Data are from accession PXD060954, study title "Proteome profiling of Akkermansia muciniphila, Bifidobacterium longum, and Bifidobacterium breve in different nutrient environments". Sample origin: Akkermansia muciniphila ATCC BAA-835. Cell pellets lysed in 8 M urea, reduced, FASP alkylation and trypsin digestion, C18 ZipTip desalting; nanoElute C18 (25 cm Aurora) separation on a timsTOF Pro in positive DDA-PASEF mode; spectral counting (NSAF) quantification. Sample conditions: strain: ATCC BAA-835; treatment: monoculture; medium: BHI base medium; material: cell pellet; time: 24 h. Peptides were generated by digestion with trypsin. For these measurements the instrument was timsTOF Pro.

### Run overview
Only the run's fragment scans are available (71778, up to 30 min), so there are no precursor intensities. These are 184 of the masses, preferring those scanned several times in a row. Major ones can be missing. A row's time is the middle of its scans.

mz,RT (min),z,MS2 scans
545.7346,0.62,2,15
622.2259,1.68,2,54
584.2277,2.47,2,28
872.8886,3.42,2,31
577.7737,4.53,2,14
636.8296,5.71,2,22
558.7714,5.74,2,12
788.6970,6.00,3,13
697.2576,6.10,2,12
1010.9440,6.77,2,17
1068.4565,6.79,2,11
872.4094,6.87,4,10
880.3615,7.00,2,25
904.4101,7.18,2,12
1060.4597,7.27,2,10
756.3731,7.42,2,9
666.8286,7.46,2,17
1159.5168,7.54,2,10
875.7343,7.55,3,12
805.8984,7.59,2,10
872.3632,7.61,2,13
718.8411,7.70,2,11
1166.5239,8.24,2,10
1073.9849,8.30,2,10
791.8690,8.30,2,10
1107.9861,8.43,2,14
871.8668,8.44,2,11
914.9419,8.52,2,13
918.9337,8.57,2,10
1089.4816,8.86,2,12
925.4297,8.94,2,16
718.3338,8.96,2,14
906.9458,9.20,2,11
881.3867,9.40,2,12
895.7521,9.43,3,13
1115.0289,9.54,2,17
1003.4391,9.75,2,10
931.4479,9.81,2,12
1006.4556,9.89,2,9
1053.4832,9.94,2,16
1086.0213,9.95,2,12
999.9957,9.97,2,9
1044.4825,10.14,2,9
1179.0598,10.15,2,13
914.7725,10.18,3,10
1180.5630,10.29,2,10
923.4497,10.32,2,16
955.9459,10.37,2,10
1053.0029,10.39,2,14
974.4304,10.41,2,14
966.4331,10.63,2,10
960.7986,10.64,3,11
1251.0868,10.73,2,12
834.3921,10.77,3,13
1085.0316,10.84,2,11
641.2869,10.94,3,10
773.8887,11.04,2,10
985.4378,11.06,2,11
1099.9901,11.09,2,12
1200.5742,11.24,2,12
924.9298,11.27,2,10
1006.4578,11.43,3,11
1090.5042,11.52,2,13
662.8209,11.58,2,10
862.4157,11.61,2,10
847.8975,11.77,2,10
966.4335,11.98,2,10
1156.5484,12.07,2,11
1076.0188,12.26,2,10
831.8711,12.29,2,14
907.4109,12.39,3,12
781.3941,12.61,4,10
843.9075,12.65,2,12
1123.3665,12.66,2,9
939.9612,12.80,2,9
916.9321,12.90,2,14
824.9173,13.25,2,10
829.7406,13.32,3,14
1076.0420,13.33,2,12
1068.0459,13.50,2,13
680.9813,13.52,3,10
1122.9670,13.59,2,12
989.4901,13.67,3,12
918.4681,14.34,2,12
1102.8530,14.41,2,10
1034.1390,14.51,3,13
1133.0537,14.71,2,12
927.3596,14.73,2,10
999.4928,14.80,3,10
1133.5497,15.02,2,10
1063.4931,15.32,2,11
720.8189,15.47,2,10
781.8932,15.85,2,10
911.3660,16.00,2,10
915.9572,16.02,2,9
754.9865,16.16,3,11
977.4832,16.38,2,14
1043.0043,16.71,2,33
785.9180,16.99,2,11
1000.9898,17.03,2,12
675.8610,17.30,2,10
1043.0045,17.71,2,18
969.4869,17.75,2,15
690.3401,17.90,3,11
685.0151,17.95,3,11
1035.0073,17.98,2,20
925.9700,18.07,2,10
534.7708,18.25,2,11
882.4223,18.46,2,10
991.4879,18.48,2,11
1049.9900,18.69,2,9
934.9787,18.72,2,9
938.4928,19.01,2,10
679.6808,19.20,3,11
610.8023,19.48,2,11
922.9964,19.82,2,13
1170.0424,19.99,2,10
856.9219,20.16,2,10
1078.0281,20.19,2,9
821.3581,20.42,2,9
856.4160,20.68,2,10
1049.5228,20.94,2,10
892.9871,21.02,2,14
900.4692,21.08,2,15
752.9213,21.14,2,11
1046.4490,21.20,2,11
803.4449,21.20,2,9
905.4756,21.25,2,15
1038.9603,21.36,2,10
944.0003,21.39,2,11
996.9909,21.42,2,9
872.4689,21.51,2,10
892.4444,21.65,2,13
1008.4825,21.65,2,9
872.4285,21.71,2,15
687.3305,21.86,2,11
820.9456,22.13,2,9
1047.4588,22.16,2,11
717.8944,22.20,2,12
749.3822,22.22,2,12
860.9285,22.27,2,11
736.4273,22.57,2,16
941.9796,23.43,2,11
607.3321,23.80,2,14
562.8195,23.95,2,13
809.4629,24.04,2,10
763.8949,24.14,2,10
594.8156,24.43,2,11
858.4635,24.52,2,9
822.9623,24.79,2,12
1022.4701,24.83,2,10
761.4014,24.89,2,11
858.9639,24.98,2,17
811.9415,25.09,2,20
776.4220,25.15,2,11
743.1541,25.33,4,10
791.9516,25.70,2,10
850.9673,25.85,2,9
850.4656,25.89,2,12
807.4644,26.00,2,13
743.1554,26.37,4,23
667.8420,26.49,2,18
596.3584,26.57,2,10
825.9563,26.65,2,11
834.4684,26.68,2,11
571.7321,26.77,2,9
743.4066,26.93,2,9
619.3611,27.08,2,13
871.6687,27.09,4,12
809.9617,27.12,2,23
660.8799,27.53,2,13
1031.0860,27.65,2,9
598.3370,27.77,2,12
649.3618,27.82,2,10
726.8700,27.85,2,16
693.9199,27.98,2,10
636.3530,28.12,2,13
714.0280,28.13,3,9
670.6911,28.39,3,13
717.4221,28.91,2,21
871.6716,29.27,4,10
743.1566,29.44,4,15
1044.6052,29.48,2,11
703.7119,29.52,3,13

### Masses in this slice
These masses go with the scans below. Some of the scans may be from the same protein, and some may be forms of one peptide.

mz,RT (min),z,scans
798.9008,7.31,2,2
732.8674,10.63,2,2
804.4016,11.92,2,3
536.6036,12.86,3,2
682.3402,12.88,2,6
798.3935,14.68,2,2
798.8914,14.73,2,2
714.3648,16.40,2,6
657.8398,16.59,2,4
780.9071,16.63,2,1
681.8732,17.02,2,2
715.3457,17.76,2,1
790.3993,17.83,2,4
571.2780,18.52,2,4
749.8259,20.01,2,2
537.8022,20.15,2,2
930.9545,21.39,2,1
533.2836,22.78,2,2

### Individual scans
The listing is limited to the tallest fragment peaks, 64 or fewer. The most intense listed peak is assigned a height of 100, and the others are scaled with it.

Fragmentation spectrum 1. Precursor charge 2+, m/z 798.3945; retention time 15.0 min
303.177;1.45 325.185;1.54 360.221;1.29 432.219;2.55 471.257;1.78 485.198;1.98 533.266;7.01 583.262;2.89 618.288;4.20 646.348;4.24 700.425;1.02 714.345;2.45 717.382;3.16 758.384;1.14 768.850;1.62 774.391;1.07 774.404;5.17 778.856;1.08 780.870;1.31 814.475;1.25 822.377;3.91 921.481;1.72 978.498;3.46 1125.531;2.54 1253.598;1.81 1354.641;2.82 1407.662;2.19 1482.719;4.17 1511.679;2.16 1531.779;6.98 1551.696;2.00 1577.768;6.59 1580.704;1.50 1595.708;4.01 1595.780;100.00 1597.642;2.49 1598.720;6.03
Leading candidate: LGATQM[Oxidation]GFGAITEQR (prob. 99%)
Annotation: 1595.780 -> precursor | 533.266 -> y4 | 774.404 -> y7 | 646.348 -> y5 | 618.288 -> b6 | 1482.719 -> y14 | 822.377 -> b8 | 978.498 -> y9 | 717.382 -> y6 | 1354.641 -> y12 | 432.219 -> y3 | 1125.531 -> y10 | 1407.662 -> y13-H2O | 1253.598 -> y11 | 471.257 -> b5 | 921.481 -> y8 | 325.185 -> b4-H2O | 303.177 -> y2 | 758.384 -> b8-CH4SO

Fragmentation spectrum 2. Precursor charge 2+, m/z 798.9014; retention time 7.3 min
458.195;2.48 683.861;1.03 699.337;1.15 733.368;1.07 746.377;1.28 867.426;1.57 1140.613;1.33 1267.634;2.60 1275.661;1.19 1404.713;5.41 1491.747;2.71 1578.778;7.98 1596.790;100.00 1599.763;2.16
Leading candidate: ETVTGNKPAQIHQSS (prob. 90%)
Annotation: 1596.790 -> precursor | 1404.713 -> b13 | 1491.747 -> b14 | 1267.634 -> y12 | 458.195 -> y4 | 867.426 -> y8 | 746.377 -> b14++ | 699.337 -> y6

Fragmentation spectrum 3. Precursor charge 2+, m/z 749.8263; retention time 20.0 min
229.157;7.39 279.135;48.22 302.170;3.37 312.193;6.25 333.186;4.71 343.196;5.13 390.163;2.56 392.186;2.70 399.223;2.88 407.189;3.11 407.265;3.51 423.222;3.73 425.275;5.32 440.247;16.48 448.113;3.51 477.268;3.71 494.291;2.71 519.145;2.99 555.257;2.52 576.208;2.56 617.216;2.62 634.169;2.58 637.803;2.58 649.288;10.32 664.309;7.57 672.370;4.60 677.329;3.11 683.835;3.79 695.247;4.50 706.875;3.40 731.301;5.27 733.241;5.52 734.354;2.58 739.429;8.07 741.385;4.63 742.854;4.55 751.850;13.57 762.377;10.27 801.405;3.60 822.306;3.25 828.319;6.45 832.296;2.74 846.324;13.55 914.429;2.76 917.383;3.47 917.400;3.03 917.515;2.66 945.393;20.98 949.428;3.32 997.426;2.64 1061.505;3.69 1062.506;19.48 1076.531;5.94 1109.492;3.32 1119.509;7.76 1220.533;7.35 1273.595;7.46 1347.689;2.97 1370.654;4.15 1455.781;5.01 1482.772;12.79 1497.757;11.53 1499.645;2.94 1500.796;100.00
Leading candidate: VLDAC[Carbamidomethyl]GDDVFQPY (prob. 99%)
Annotation: 279.135 -> y2 | 945.393 -> b9 | 846.324 -> b8 | 1220.533 -> b11 | 828.319 -> b8-H2O | 731.301 -> b7 | 448.113 -> internal C[Carbamidomethyl]GDD | 407.189 -> y3 | 917.400 -> a9 | 399.223 -> b4 | 390.163 -> y3-NH3

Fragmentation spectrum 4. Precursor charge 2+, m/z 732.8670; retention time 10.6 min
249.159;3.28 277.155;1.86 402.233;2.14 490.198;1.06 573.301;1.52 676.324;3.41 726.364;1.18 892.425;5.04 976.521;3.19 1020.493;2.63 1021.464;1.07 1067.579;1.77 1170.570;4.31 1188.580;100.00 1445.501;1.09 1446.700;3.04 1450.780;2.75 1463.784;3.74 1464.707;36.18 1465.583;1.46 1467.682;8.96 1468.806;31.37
Leading candidate: LYPAGATTNSEGGVK (prob. 90%)
Annotation: 1188.580 -> y13 | 892.425 -> y9 | 1170.570 -> y13-H2O | 676.324 -> y14++ | 249.159 -> a2 | 1020.493 -> y11 | 277.155 -> b2 | 573.301 -> b6

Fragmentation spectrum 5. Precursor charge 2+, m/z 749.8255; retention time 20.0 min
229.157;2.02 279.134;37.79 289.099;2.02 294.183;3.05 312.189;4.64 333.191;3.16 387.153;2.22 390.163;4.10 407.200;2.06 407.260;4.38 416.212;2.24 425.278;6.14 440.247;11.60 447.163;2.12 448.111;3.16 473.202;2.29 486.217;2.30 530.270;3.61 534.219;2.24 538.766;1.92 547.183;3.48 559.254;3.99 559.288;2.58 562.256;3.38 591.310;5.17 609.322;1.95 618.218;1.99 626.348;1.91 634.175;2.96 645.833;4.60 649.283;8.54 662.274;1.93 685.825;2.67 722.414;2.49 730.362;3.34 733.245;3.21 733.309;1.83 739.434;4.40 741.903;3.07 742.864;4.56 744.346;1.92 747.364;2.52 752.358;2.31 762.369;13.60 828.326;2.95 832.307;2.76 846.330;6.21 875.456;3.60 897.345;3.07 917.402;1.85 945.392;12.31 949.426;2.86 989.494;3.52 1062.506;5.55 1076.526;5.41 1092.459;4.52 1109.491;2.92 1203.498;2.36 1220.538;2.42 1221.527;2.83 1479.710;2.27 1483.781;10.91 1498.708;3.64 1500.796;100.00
The same precursor as scan 3 and at about the same time. The peaks in common include scan 3's b8, b9, b11, y2 and y3.
Leading candidate: VLDAC[Carbamidomethyl]GDDVFQPY (prob. 85%)
Annotation: 279.134 -> y2 | 945.392 -> b9 | 846.330 -> b8 | 1092.459 -> b10 | 390.163 -> y3-NH3 | 559.254 -> b5 | 448.111 -> internal C[Carbamidomethyl]GDD | 828.326 -> b8-H2O | 1220.538 -> b11 | 1203.498 -> b11-NH3 | 387.153 -> internal GDDV | 407.200 -> y3 | 289.099 -> internal AC[Carbamidomethyl]G | 917.402 -> a9

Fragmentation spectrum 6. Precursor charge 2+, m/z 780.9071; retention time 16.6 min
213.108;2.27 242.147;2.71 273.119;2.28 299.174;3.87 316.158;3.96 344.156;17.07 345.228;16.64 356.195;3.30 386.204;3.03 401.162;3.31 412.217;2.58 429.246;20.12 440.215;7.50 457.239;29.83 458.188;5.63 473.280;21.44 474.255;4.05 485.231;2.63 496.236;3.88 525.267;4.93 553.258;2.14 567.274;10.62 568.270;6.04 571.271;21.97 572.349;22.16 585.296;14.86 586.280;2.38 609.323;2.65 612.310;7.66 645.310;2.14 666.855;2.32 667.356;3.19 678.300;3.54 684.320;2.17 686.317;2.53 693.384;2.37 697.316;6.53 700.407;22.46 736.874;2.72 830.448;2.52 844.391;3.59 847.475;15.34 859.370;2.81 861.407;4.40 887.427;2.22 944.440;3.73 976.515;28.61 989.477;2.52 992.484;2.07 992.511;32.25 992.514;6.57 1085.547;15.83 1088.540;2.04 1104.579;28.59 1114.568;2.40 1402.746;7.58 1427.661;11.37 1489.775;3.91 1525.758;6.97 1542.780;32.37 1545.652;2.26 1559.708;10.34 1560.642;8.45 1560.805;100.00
Leading candidate: ASANIQEFQVQGIR (prob. 99%)
Annotation: 1560.805 -> precursor | 457.239 -> b5 | 976.515 -> y8 | 1104.579 -> y9 | 700.407 -> y6 | 572.349 -> y5 | 473.280 -> y4 | 429.246 -> a5 | 344.156 -> b4 | 345.228 -> y3 | 847.475 -> y7 | 585.296 -> b6 | 1402.746 -> y12 | 440.215 -> b5-NH3 | 697.316 -> b7-NH3 | 568.270 -> b6-NH3 | 861.407 -> b8 | 316.158 -> a4 | 1489.775 -> y13 | 844.391 -> b8-NH3 | 356.195 -> internal NIQ | 386.204 -> internal SANI | 736.874 -> y13-NH3++ | 242.147 -> internal IQ | 609.323 -> y10++ | 485.231 -> internal NIQE | 830.448 -> y7-NH3 | 989.477 -> b9 | 273.119 -> internal SAN | 1088.540 -> b10

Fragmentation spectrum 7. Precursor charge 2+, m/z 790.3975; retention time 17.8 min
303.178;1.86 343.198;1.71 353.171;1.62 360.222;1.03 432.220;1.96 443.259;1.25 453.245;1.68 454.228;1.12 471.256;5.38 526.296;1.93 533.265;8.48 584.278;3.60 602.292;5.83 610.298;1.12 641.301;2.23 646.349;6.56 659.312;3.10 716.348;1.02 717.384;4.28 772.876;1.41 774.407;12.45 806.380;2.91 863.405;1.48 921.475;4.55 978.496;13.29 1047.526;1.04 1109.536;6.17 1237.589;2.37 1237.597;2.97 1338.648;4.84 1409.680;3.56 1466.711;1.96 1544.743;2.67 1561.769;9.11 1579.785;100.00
Relative to scan 1, the neutral mass is about 15.99 Da lighter. Recurring here: that scan's y2, y3, y4, y5, y6, y7, y8 and y9. Shifted by that mass: that scan's b6 to 602.292, b8 to 806.380, y10 to 1109.536, y11 to 1237.597, y12 to 1338.648.
Leading candidate: LGATQMGFGAITEQR (prob. 99%)
Annotation: 1579.785 -> precursor | 978.496 -> y9 | 774.407 -> y7 | 533.265 -> y4 | 646.349 -> y5 | 1109.536 -> y10 | 602.292 -> b6 | 471.256 -> b5 | 1338.648 -> y12 | 921.475 -> y8 | 717.384 -> y6 | 584.278 -> b6-H2O | 1409.680 -> y13 | 659.312 -> b7 | 1237.597 -> y11 | 806.380 -> b8 | 641.301 -> b7-H2O | 1466.711 -> y14 | 432.220 -> y3 | 303.178 -> y2 | 343.198 -> b4 | 453.245 -> b5-H2O | 863.405 -> b9 | 443.259 -> a5 | 610.298 -> y11-H2O++ | 454.228 -> b5-NH3 | 1047.526 -> b11

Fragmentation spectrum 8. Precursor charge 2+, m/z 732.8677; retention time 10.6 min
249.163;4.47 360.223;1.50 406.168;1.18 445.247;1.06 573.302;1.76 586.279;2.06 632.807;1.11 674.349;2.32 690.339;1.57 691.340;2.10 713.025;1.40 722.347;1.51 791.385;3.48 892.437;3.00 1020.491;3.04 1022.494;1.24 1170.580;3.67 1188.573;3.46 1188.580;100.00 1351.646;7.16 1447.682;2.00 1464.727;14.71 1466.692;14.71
The same precursor as scan 4 and at about the same time. Shared peaks include scan 4's b6, y9, y11 and y13.
Leading candidate: LYPAGATTNSEGGVK (prob. 99%)
Annotation: 1188.580 -> y13 | 1464.727 -> precursor | 1351.646 -> y14 | 1170.580 -> y13-H2O | 791.385 -> y8 | 1020.491 -> y11 | 892.437 -> y9 | 674.349 -> b7 | 586.279 -> y13-NH3++ | 573.302 -> b6 | 690.339 -> y7 | 360.223 -> y4 | 445.247 -> b4

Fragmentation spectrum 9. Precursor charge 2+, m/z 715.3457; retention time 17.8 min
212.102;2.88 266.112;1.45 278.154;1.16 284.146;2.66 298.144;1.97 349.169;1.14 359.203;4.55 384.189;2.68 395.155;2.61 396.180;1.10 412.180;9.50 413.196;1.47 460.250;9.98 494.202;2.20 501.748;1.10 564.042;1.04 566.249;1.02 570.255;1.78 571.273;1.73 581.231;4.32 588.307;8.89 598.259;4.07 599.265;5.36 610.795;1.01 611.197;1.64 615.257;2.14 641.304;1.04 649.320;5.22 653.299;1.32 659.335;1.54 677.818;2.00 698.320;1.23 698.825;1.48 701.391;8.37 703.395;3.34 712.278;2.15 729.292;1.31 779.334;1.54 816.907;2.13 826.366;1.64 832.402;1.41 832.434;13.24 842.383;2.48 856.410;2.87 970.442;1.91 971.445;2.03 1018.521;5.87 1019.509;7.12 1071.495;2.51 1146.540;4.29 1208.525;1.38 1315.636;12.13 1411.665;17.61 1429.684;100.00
Leading candidate: NPAEWMLQTPSR (prob. 99%)
Annotation: 1429.684 -> precursor | 832.434 -> y7 | 1315.636 -> y11 | 460.250 -> y4 | 412.180 -> b4 | 588.307 -> y5 | 701.391 -> y6 | 649.320 -> y11-H2O++ | 359.203 -> y3 | 581.231 -> b5-NH3 | 598.259 -> b5 | 212.102 -> b2 | 384.189 -> a4 | 395.155 -> b4-NH3 | 1071.495 -> b9 | 842.383 -> b7 | 712.278 -> b6-NH3 | 615.257 -> internal PAEWM | 971.445 -> b8 13C | 970.442 -> b8 | 266.112 -> b3-NH3 | 729.292 -> b6

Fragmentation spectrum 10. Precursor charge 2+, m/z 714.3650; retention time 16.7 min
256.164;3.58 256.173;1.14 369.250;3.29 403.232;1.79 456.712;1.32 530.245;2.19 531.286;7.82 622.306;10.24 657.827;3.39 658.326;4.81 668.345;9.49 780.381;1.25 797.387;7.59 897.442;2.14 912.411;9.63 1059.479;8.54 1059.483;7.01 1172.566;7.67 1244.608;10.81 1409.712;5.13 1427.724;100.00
Leading candidate: LAALFDEHGALDR (prob. 99%)
Annotation: 1427.724 -> precursor | 622.306 -> y11++ | 912.411 -> y8 | 668.345 -> y6 | 531.286 -> y5 | 1172.566 -> y10 | 797.387 -> y7 | 1059.483 -> y9 | 658.326 -> y12++ 13C | 256.164 -> b3 | 657.827 -> y12++ | 369.250 -> b4 | 530.245 -> y9++ | 897.442 -> b8 | 403.232 -> y3 | 456.712 -> y8++

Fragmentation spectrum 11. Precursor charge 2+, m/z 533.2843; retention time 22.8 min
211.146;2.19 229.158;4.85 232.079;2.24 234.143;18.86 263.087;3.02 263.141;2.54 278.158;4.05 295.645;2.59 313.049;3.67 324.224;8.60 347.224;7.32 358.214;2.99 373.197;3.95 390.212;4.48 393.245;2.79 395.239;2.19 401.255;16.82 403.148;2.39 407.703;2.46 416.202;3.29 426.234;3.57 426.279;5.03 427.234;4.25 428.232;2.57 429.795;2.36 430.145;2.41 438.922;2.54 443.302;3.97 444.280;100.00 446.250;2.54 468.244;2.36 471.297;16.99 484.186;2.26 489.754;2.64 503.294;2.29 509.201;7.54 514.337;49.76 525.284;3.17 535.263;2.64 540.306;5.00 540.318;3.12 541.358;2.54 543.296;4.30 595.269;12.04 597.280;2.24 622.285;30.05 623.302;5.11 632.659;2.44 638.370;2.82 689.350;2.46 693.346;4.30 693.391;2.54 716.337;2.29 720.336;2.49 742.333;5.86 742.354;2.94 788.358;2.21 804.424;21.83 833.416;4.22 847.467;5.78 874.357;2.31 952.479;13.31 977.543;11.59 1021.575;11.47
Leading candidate: LPIFC[Trioxidation]PLSK (prob. 90%)
Annotation: 444.280 -> y4 | 622.285 -> b5 | 234.143 -> y2 | 471.297 -> b4 | 952.479 -> y8 | 595.269 -> y5 | 324.224 -> b3 | 509.201 -> internal PIFC[Trioxidation] | 347.224 -> y3 | 426.279 -> y4-H2O | 443.302 -> a4 | 742.354 -> y6 | 211.146 -> b2

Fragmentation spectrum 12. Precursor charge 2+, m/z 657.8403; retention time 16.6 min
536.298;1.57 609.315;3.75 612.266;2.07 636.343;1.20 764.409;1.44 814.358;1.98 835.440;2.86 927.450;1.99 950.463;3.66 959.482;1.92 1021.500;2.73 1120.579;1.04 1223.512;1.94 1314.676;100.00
Leading candidate: PPVADAGAVQAYR (prob. 90%)
Annotation: 1314.676 -> precursor | 609.315 -> y12++ | 950.463 -> y9 | 835.440 -> y8 | 1021.500 -> y10 | 959.482 -> b11-H2O | 764.409 -> y7 | 636.343 -> y5 | 1120.579 -> y11

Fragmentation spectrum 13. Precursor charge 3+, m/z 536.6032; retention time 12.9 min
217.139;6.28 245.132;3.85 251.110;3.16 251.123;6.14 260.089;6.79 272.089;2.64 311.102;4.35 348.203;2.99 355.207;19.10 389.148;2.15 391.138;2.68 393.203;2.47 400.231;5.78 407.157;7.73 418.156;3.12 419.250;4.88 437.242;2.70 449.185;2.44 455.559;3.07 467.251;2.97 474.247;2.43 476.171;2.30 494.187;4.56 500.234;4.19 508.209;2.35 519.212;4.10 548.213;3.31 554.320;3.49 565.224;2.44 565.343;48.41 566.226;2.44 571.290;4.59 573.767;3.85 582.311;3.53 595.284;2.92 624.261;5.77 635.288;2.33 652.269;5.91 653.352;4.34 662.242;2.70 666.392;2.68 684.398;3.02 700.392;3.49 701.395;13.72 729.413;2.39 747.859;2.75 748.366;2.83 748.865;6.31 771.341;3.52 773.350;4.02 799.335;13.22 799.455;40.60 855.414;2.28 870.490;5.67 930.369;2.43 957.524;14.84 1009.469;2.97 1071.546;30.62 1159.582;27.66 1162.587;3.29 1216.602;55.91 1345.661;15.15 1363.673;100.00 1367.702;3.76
Leading candidate: LMFGSDSAPHPIHAK (prob. 99%)
Annotation: 1363.673 -> y13 | 1216.602 -> y12 | 565.343 -> y5 | 799.455 -> y7 | 1159.582 -> y11 | 355.207 -> y3 | 1345.661 -> y13-H2O | 957.524 -> y9 | 407.157 -> internal FGSD | 260.089 -> internal GSD | 217.139 -> a2 | 400.231 -> y7++ | 870.490 -> y8 | 571.290 -> y11-H2O++ | 653.352 -> internal PHPIHA | 245.132 -> b2 | 582.311 -> internal PHPIH | 348.203 -> internal HPI | 748.366 -> y14++ 13C | 747.859 -> y14++

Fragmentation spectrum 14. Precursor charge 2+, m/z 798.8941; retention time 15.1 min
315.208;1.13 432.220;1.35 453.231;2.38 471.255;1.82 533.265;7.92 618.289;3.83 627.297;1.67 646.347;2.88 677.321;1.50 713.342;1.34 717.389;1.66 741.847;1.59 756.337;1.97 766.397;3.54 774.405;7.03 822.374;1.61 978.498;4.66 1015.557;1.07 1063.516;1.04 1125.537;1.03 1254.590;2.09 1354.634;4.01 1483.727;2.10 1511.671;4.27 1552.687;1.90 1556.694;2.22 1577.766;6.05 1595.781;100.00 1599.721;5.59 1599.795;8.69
Leading candidate: LGATQM[Oxidation]GFGAITEQR at M+1 (prob. 99%)
Annotation: 1595.781 -> precursor | 533.265 -> y4 | 774.405 -> y7 | 978.498 -> y9 | 1354.634 -> y12 | 618.289 -> b6 | 766.397 -> precursor-CH4SO++ | 646.347 -> y5 | 471.255 -> b5 | 627.297 -> y11++ | 717.389 -> y6 | 822.374 -> b8 | 741.847 -> y14++ | 432.220 -> y3 | 713.342 -> y13++ | 1063.516 -> b11 | 1125.537 -> y10

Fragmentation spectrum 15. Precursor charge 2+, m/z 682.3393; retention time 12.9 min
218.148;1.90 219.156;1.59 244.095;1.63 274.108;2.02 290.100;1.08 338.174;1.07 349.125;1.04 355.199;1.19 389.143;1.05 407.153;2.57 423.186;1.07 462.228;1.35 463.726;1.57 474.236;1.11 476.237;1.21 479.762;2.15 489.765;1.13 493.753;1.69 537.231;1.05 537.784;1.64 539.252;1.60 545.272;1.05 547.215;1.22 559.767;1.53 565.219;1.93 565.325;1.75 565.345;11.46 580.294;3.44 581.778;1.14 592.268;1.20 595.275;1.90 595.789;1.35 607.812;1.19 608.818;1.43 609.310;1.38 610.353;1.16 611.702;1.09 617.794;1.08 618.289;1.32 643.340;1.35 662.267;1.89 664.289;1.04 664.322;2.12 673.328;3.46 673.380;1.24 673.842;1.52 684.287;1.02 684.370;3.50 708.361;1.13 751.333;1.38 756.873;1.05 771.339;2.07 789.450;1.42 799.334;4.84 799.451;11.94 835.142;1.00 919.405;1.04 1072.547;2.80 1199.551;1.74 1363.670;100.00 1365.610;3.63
Leading candidate: FGSDSAPHPIHAK (prob. 99%)
Annotation: 1363.670 -> precursor | 799.451 -> y7 | 565.345 -> y5 | 799.334 -> b8 | 673.328 -> precursor-H2O++ | 580.294 -> y11++ | 1072.547 -> y10 | 407.153 -> b4 | 771.339 -> a8 | 565.219 -> b6 | 218.148 -> y2 | 662.267 -> b7 | 1199.551 -> b12-H2O | 547.215 -> b6-H2O | 338.174 -> y3-NH3 | 389.143 -> b4-H2O

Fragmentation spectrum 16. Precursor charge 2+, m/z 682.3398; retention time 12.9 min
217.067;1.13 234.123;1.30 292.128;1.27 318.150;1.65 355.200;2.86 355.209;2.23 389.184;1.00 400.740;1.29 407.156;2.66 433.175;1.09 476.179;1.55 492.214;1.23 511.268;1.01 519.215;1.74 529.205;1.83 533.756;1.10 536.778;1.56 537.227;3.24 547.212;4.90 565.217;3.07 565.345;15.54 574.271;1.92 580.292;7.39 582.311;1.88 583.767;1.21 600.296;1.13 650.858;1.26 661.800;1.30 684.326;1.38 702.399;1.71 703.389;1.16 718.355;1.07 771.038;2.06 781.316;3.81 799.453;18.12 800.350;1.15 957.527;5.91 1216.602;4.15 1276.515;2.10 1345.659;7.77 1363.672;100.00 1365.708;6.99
The same precursor as scan 15 and at about the same time. Shared peaks include scan 15's b4, b6, y5, y7 and y11++.
Leading candidate: FGSDSAPHPIHAK (prob. 99%)
Annotation: 1363.672 -> precursor | 799.453 -> y7 | 565.345 -> y5 | 580.292 -> y11++ | 957.527 -> y9 | 547.212 -> b6-H2O | 1216.602 -> y12 | 781.316 -> b8-H2O | 537.227 -> a6 | 565.217 -> b6 | 407.156 -> b4 | 355.209 -> y3 | 582.311 -> internal PHPIH | 702.399 -> y6 | 536.778 -> y10++ | 476.179 -> b5-H2O | 292.128 -> b3 | 600.296 -> y12-NH3++

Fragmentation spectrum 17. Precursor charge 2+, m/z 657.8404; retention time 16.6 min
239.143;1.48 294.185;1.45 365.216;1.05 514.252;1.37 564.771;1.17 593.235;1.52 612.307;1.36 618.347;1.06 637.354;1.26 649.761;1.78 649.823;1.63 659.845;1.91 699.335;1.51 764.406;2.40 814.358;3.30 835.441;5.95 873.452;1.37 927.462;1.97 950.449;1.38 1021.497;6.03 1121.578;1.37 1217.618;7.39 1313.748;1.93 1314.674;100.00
The same precursor as scan 12 and at about the same time. Shared peaks include that scan's y7, y8 and y10.
Leading candidate: PPVADAGAVQAYR (prob. 90%)
Annotation: 1314.674 -> precursor | 1217.618 -> y12 | 1021.497 -> y10 | 835.441 -> y8 | 764.406 -> y7 | 294.185 -> b3 | 365.216 -> b4

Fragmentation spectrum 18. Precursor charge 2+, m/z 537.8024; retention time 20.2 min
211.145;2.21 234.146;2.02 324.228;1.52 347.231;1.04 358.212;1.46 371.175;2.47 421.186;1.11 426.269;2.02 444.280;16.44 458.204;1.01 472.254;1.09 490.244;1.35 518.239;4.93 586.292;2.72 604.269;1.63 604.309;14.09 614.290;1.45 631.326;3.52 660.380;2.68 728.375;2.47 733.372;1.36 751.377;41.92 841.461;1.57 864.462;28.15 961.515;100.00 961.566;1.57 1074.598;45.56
Compared with scan 11, this peptide measures about 9.04 Da heavier. The peaks in common include scan 11's b2, b3, y2, y3 and y4. Shifted by that mass: that scan's b5 to 631.326, y5 to 604.309, y6 to 751.377, y8 to 961.515.
Leading candidate: LPIFC[Carbamidomethyl]PLSK (prob. 99%)
Annotation: 961.515 -> y8 | 1074.598 -> precursor | 751.377 -> y6 | 864.462 -> y7 | 444.280 -> y4 | 604.309 -> y5 | 518.239 -> internal PIFC[Carbamidomethyl] | 631.326 -> b5 | 586.292 -> y5-H2O | 371.175 -> internal C[Carbamidomethyl]PL | 728.375 -> b6 | 211.145 -> b2 | 234.146 -> y2 | 426.269 -> y4-H2O | 841.461 -> b7 | 324.228 -> b3 | 358.212 -> internal PIF | 733.372 -> y6-H2O | 421.186 -> internal IFC[Carbamidomethyl] | 472.254 -> y8-H2O++ | 347.231 -> y3 | 458.204 -> internal C[Carbamidomethyl]PLS

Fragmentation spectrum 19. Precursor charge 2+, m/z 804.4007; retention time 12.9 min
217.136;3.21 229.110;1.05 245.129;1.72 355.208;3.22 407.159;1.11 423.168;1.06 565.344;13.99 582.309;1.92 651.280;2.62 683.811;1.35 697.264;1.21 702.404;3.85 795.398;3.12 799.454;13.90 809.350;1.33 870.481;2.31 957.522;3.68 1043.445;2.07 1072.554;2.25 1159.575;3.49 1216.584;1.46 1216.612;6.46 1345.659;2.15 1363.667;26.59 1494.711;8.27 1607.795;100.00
Same neutral mass as scan 13, at another charge and at about the same time. Shared peaks include that scan's y3, y5, y7, y8, y9, y11, y12 and y13.
Leading candidate: LMFGSDSAPHPIHAK (prob. 99%)
Annotation: 1607.795 -> precursor | 1363.667 -> y13 | 565.344 -> y5 | 799.454 -> y7 | 1494.711 -> y14 | 1216.612 -> y12 | 702.404 -> y6 | 957.522 -> y9 | 1159.575 -> y11 | 355.208 -> y3 | 217.136 -> a2 | 795.398 -> precursor-H2O++ | 651.280 -> b6 | 870.481 -> y8 | 1072.554 -> y10 | 1345.659 -> y13-H2O | 1043.445 -> b10 | 582.309 -> internal PHPIH | 245.129 -> b2 | 809.350 -> b8 | 423.168 -> internal MFGS

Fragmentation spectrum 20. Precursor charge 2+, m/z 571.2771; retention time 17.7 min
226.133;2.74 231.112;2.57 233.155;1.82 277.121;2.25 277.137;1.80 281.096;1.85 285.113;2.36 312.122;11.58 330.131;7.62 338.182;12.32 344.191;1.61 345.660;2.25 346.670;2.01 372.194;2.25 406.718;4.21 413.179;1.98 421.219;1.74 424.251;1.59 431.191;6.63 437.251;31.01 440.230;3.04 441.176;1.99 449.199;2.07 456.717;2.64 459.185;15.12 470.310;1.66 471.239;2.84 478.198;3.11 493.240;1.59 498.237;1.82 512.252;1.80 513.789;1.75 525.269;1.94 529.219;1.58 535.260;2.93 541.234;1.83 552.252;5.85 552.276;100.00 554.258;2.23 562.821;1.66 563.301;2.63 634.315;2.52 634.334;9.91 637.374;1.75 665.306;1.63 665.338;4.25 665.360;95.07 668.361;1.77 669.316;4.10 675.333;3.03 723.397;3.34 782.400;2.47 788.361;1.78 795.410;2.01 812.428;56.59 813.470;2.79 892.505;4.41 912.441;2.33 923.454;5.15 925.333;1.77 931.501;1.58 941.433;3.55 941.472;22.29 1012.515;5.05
Leading candidate: EAEFLDVYR (prob. 99%)
Annotation: 552.276 -> y4 | 665.360 -> y5 | 812.428 -> y6 | 437.251 -> y3 | 941.472 -> y7 | 459.185 -> b4-H2O | 338.182 -> y2 | 312.122 -> b3-H2O | 330.131 -> b3 | 923.454 -> y7-H2O | 1012.515 -> y8 | 406.718 -> y6++ | 471.239 -> y7++ | 795.410 -> y6-NH3

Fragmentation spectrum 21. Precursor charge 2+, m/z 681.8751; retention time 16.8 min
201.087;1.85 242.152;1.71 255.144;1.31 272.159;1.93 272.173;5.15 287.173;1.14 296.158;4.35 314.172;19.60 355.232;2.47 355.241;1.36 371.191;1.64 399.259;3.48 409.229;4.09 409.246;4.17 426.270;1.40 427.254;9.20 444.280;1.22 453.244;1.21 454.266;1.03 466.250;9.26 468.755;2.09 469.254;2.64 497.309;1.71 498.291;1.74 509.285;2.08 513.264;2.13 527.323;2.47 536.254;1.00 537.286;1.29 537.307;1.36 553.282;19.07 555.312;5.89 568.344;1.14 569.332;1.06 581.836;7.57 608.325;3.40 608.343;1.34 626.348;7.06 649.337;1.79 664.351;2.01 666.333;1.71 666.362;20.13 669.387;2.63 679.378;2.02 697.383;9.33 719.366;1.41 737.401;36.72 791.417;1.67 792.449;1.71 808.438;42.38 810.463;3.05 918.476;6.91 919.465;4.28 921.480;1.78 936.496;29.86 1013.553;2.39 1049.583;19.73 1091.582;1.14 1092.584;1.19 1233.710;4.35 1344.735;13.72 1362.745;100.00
Leading candidate: EALLQAALSGHPR (prob. 99%)
Annotation: 1362.745 -> precursor | 808.438 -> y8 | 737.401 -> y7 | 936.496 -> y9 | 666.362 -> y6 | 1049.583 -> y10 | 314.172 -> b3 | 553.282 -> y5 | 697.383 -> b7 | 466.250 -> y4 | 427.254 -> b4 | 581.836 -> y11++ | 626.348 -> b6 | 555.312 -> b5 | 272.173 -> y2 | 296.158 -> b3-H2O | 1233.710 -> y12 | 919.465 -> y9-NH3 | 409.246 -> b4-H2O | 409.229 -> y3 | 399.259 -> a4 | 810.463 -> b8 | 669.387 -> a7 | 355.232 -> internal LLQ | 468.755 -> y9++ | 679.378 -> b7-H2O | 272.159 -> internal ALS | 201.087 -> b2 | 649.337 -> y6-NH3 | 791.417 -> y8-NH3 | 426.270 -> internal ALLQ | 608.343 -> b6-H2O | 255.144 -> y2-NH3 | 537.286 -> b11-H2O++ | 1092.584 -> b11 13C | 1091.582 -> b11 | 536.254 -> y5-NH3

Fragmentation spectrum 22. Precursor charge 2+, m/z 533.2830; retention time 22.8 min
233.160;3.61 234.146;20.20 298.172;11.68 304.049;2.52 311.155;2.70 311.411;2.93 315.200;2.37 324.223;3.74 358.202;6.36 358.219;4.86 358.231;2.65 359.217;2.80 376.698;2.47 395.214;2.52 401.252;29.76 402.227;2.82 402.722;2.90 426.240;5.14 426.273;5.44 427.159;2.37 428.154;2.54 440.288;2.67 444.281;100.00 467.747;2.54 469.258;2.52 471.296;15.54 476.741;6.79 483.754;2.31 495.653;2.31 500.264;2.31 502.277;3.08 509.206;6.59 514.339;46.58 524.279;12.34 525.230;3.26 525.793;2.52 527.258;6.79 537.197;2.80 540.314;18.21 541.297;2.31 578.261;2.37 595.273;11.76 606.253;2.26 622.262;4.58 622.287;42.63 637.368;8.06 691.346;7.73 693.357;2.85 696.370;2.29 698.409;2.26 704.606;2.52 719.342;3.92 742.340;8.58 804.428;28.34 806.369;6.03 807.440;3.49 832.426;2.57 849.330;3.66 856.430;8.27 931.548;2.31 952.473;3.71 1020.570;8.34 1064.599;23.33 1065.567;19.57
Same precursor as scan 11 and at about the same time. Recurring here: scan 11's b3, b4, b5, y2, y4, y5, y6 and y8.
Leading candidate: LPIFC[Trioxidation]PLSK (prob. 90%)
Annotation: 444.281 -> y4 | 622.287 -> b5 | 804.428 -> a7 | 234.146 -> y2 | 1065.567 -> precursor | 471.296 -> b4 | 524.279 -> precursor-H2O++ | 595.273 -> y5 | 298.172 -> internal PLS | 742.340 -> y6 | 691.346 -> a6 | 476.741 -> y8++ | 509.206 -> internal PIFC[Trioxidation] | 426.273 -> y4-H2O | 719.342 -> b6 | 324.223 -> b3 | 952.473 -> y8 | 832.426 -> b7 | 606.253 -> internal PIFC[Trioxidation]P

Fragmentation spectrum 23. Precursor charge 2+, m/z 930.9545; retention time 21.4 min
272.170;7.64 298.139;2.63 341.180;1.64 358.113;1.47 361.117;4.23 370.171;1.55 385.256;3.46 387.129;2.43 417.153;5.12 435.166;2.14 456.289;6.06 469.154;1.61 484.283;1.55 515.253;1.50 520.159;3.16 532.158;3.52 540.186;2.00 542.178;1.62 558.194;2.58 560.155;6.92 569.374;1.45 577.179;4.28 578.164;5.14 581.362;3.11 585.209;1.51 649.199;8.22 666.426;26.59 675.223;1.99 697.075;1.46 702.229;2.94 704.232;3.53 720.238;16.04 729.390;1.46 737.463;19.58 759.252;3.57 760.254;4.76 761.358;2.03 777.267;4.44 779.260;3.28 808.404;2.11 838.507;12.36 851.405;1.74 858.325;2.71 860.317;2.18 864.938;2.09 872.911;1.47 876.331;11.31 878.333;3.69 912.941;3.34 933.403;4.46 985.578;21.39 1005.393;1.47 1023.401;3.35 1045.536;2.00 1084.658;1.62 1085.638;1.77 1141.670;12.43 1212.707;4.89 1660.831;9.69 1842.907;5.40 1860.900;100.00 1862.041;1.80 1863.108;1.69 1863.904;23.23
Leading candidate: EAC[Carbamidomethyl]GC[Carbamidomethyl]AAGVFTAPIALPR (prob. 99%)
Annotation: 1860.900 -> precursor | 666.426 -> y6 | 985.578 -> y9 | 737.463 -> y7 | 720.238 -> b7 | 1141.670 -> y11 | 838.507 -> y8 | 876.331 -> b9 | 1660.831 -> y16 | 649.199 -> b6 | 272.170 -> y2 | 560.155 -> b5-H2O | 456.289 -> y4 | 578.164 -> b5 | 1212.707 -> y12 | 777.267 -> b8 | 361.117 -> b3 | 759.252 -> b8-H2O | 385.256 -> y3 | 1023.401 -> b10 | 702.229 -> b7-H2O | 858.325 -> b9-H2O | 1084.658 -> y10 | 484.283 -> y9-H2O++ | 1005.393 -> b10-H2O | 569.374 -> y5

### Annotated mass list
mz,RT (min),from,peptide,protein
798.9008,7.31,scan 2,ETVTGNKPAQIHQSS,clpX
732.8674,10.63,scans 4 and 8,LYPAGATTNSEGGVK,pyrC
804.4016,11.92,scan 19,LMFGSDSAPHPIHAK,pyrC
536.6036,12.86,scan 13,LMFGSDSAPHPIHAK,pyrC
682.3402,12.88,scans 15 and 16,FGSDSAPHPIHAK,pyrC
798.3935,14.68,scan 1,LGATQM[Oxidation]GFGAITEQR,clpX
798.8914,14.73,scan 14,LGATQM[Oxidation]GFGAITEQR at M+1,clpX
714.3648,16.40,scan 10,LAALFDEHGALDR,pyrC
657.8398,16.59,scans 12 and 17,PPVADAGAVQAYR,pyrC
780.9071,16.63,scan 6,ASANIQEFQVQGIR,GYF domain-containing protein (B2UME6)
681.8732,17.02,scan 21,EALLQAALSGHPR,pyrC
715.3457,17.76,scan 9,NPAEWMLQTPSR,GYF domain-containing protein (B2UME6)
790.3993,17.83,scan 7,LGATQMGFGAITEQR,clpX
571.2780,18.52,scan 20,EAEFLDVYR,pyrC
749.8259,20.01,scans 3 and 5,VLDAC[Carbamidomethyl]GDDVFQPY,pyrC
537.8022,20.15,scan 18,LPIFC[Carbamidomethyl]PLSK,clpX
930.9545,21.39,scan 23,EAC[Carbamidomethyl]GC[Carbamidomethyl]AAGVFTAPIALPR,pyrC
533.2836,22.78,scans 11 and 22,LPIFC[Trioxidation]PLSK,clpX

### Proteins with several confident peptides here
- Scans 1, 2, 7, 11, 14, 18 and 22: 3 peptides of ATP-dependent Clp protease ATP-binding subunit ClpX (clpX, B2UQZ1). These scans cover residues 303-317, 349-357 and 442-456 of its 456 residues.
- Scans 3, 4, 5, 8, 10, 12, 13, 15, 16, 17, 19, 20, 21 and 23: 9 peptides of Dihydroorotase (pyrC, B2UP66). These scans cover residues 43-55, 58-70, 95-109, 142-150 and 219-277 of its 333 residues.
- Scans 6 and 9: 2 peptides of GYF domain-containing protein (Amuc_0252, B2UME6). These scans cover residues 158-171 and 204-215 of its 281 residues.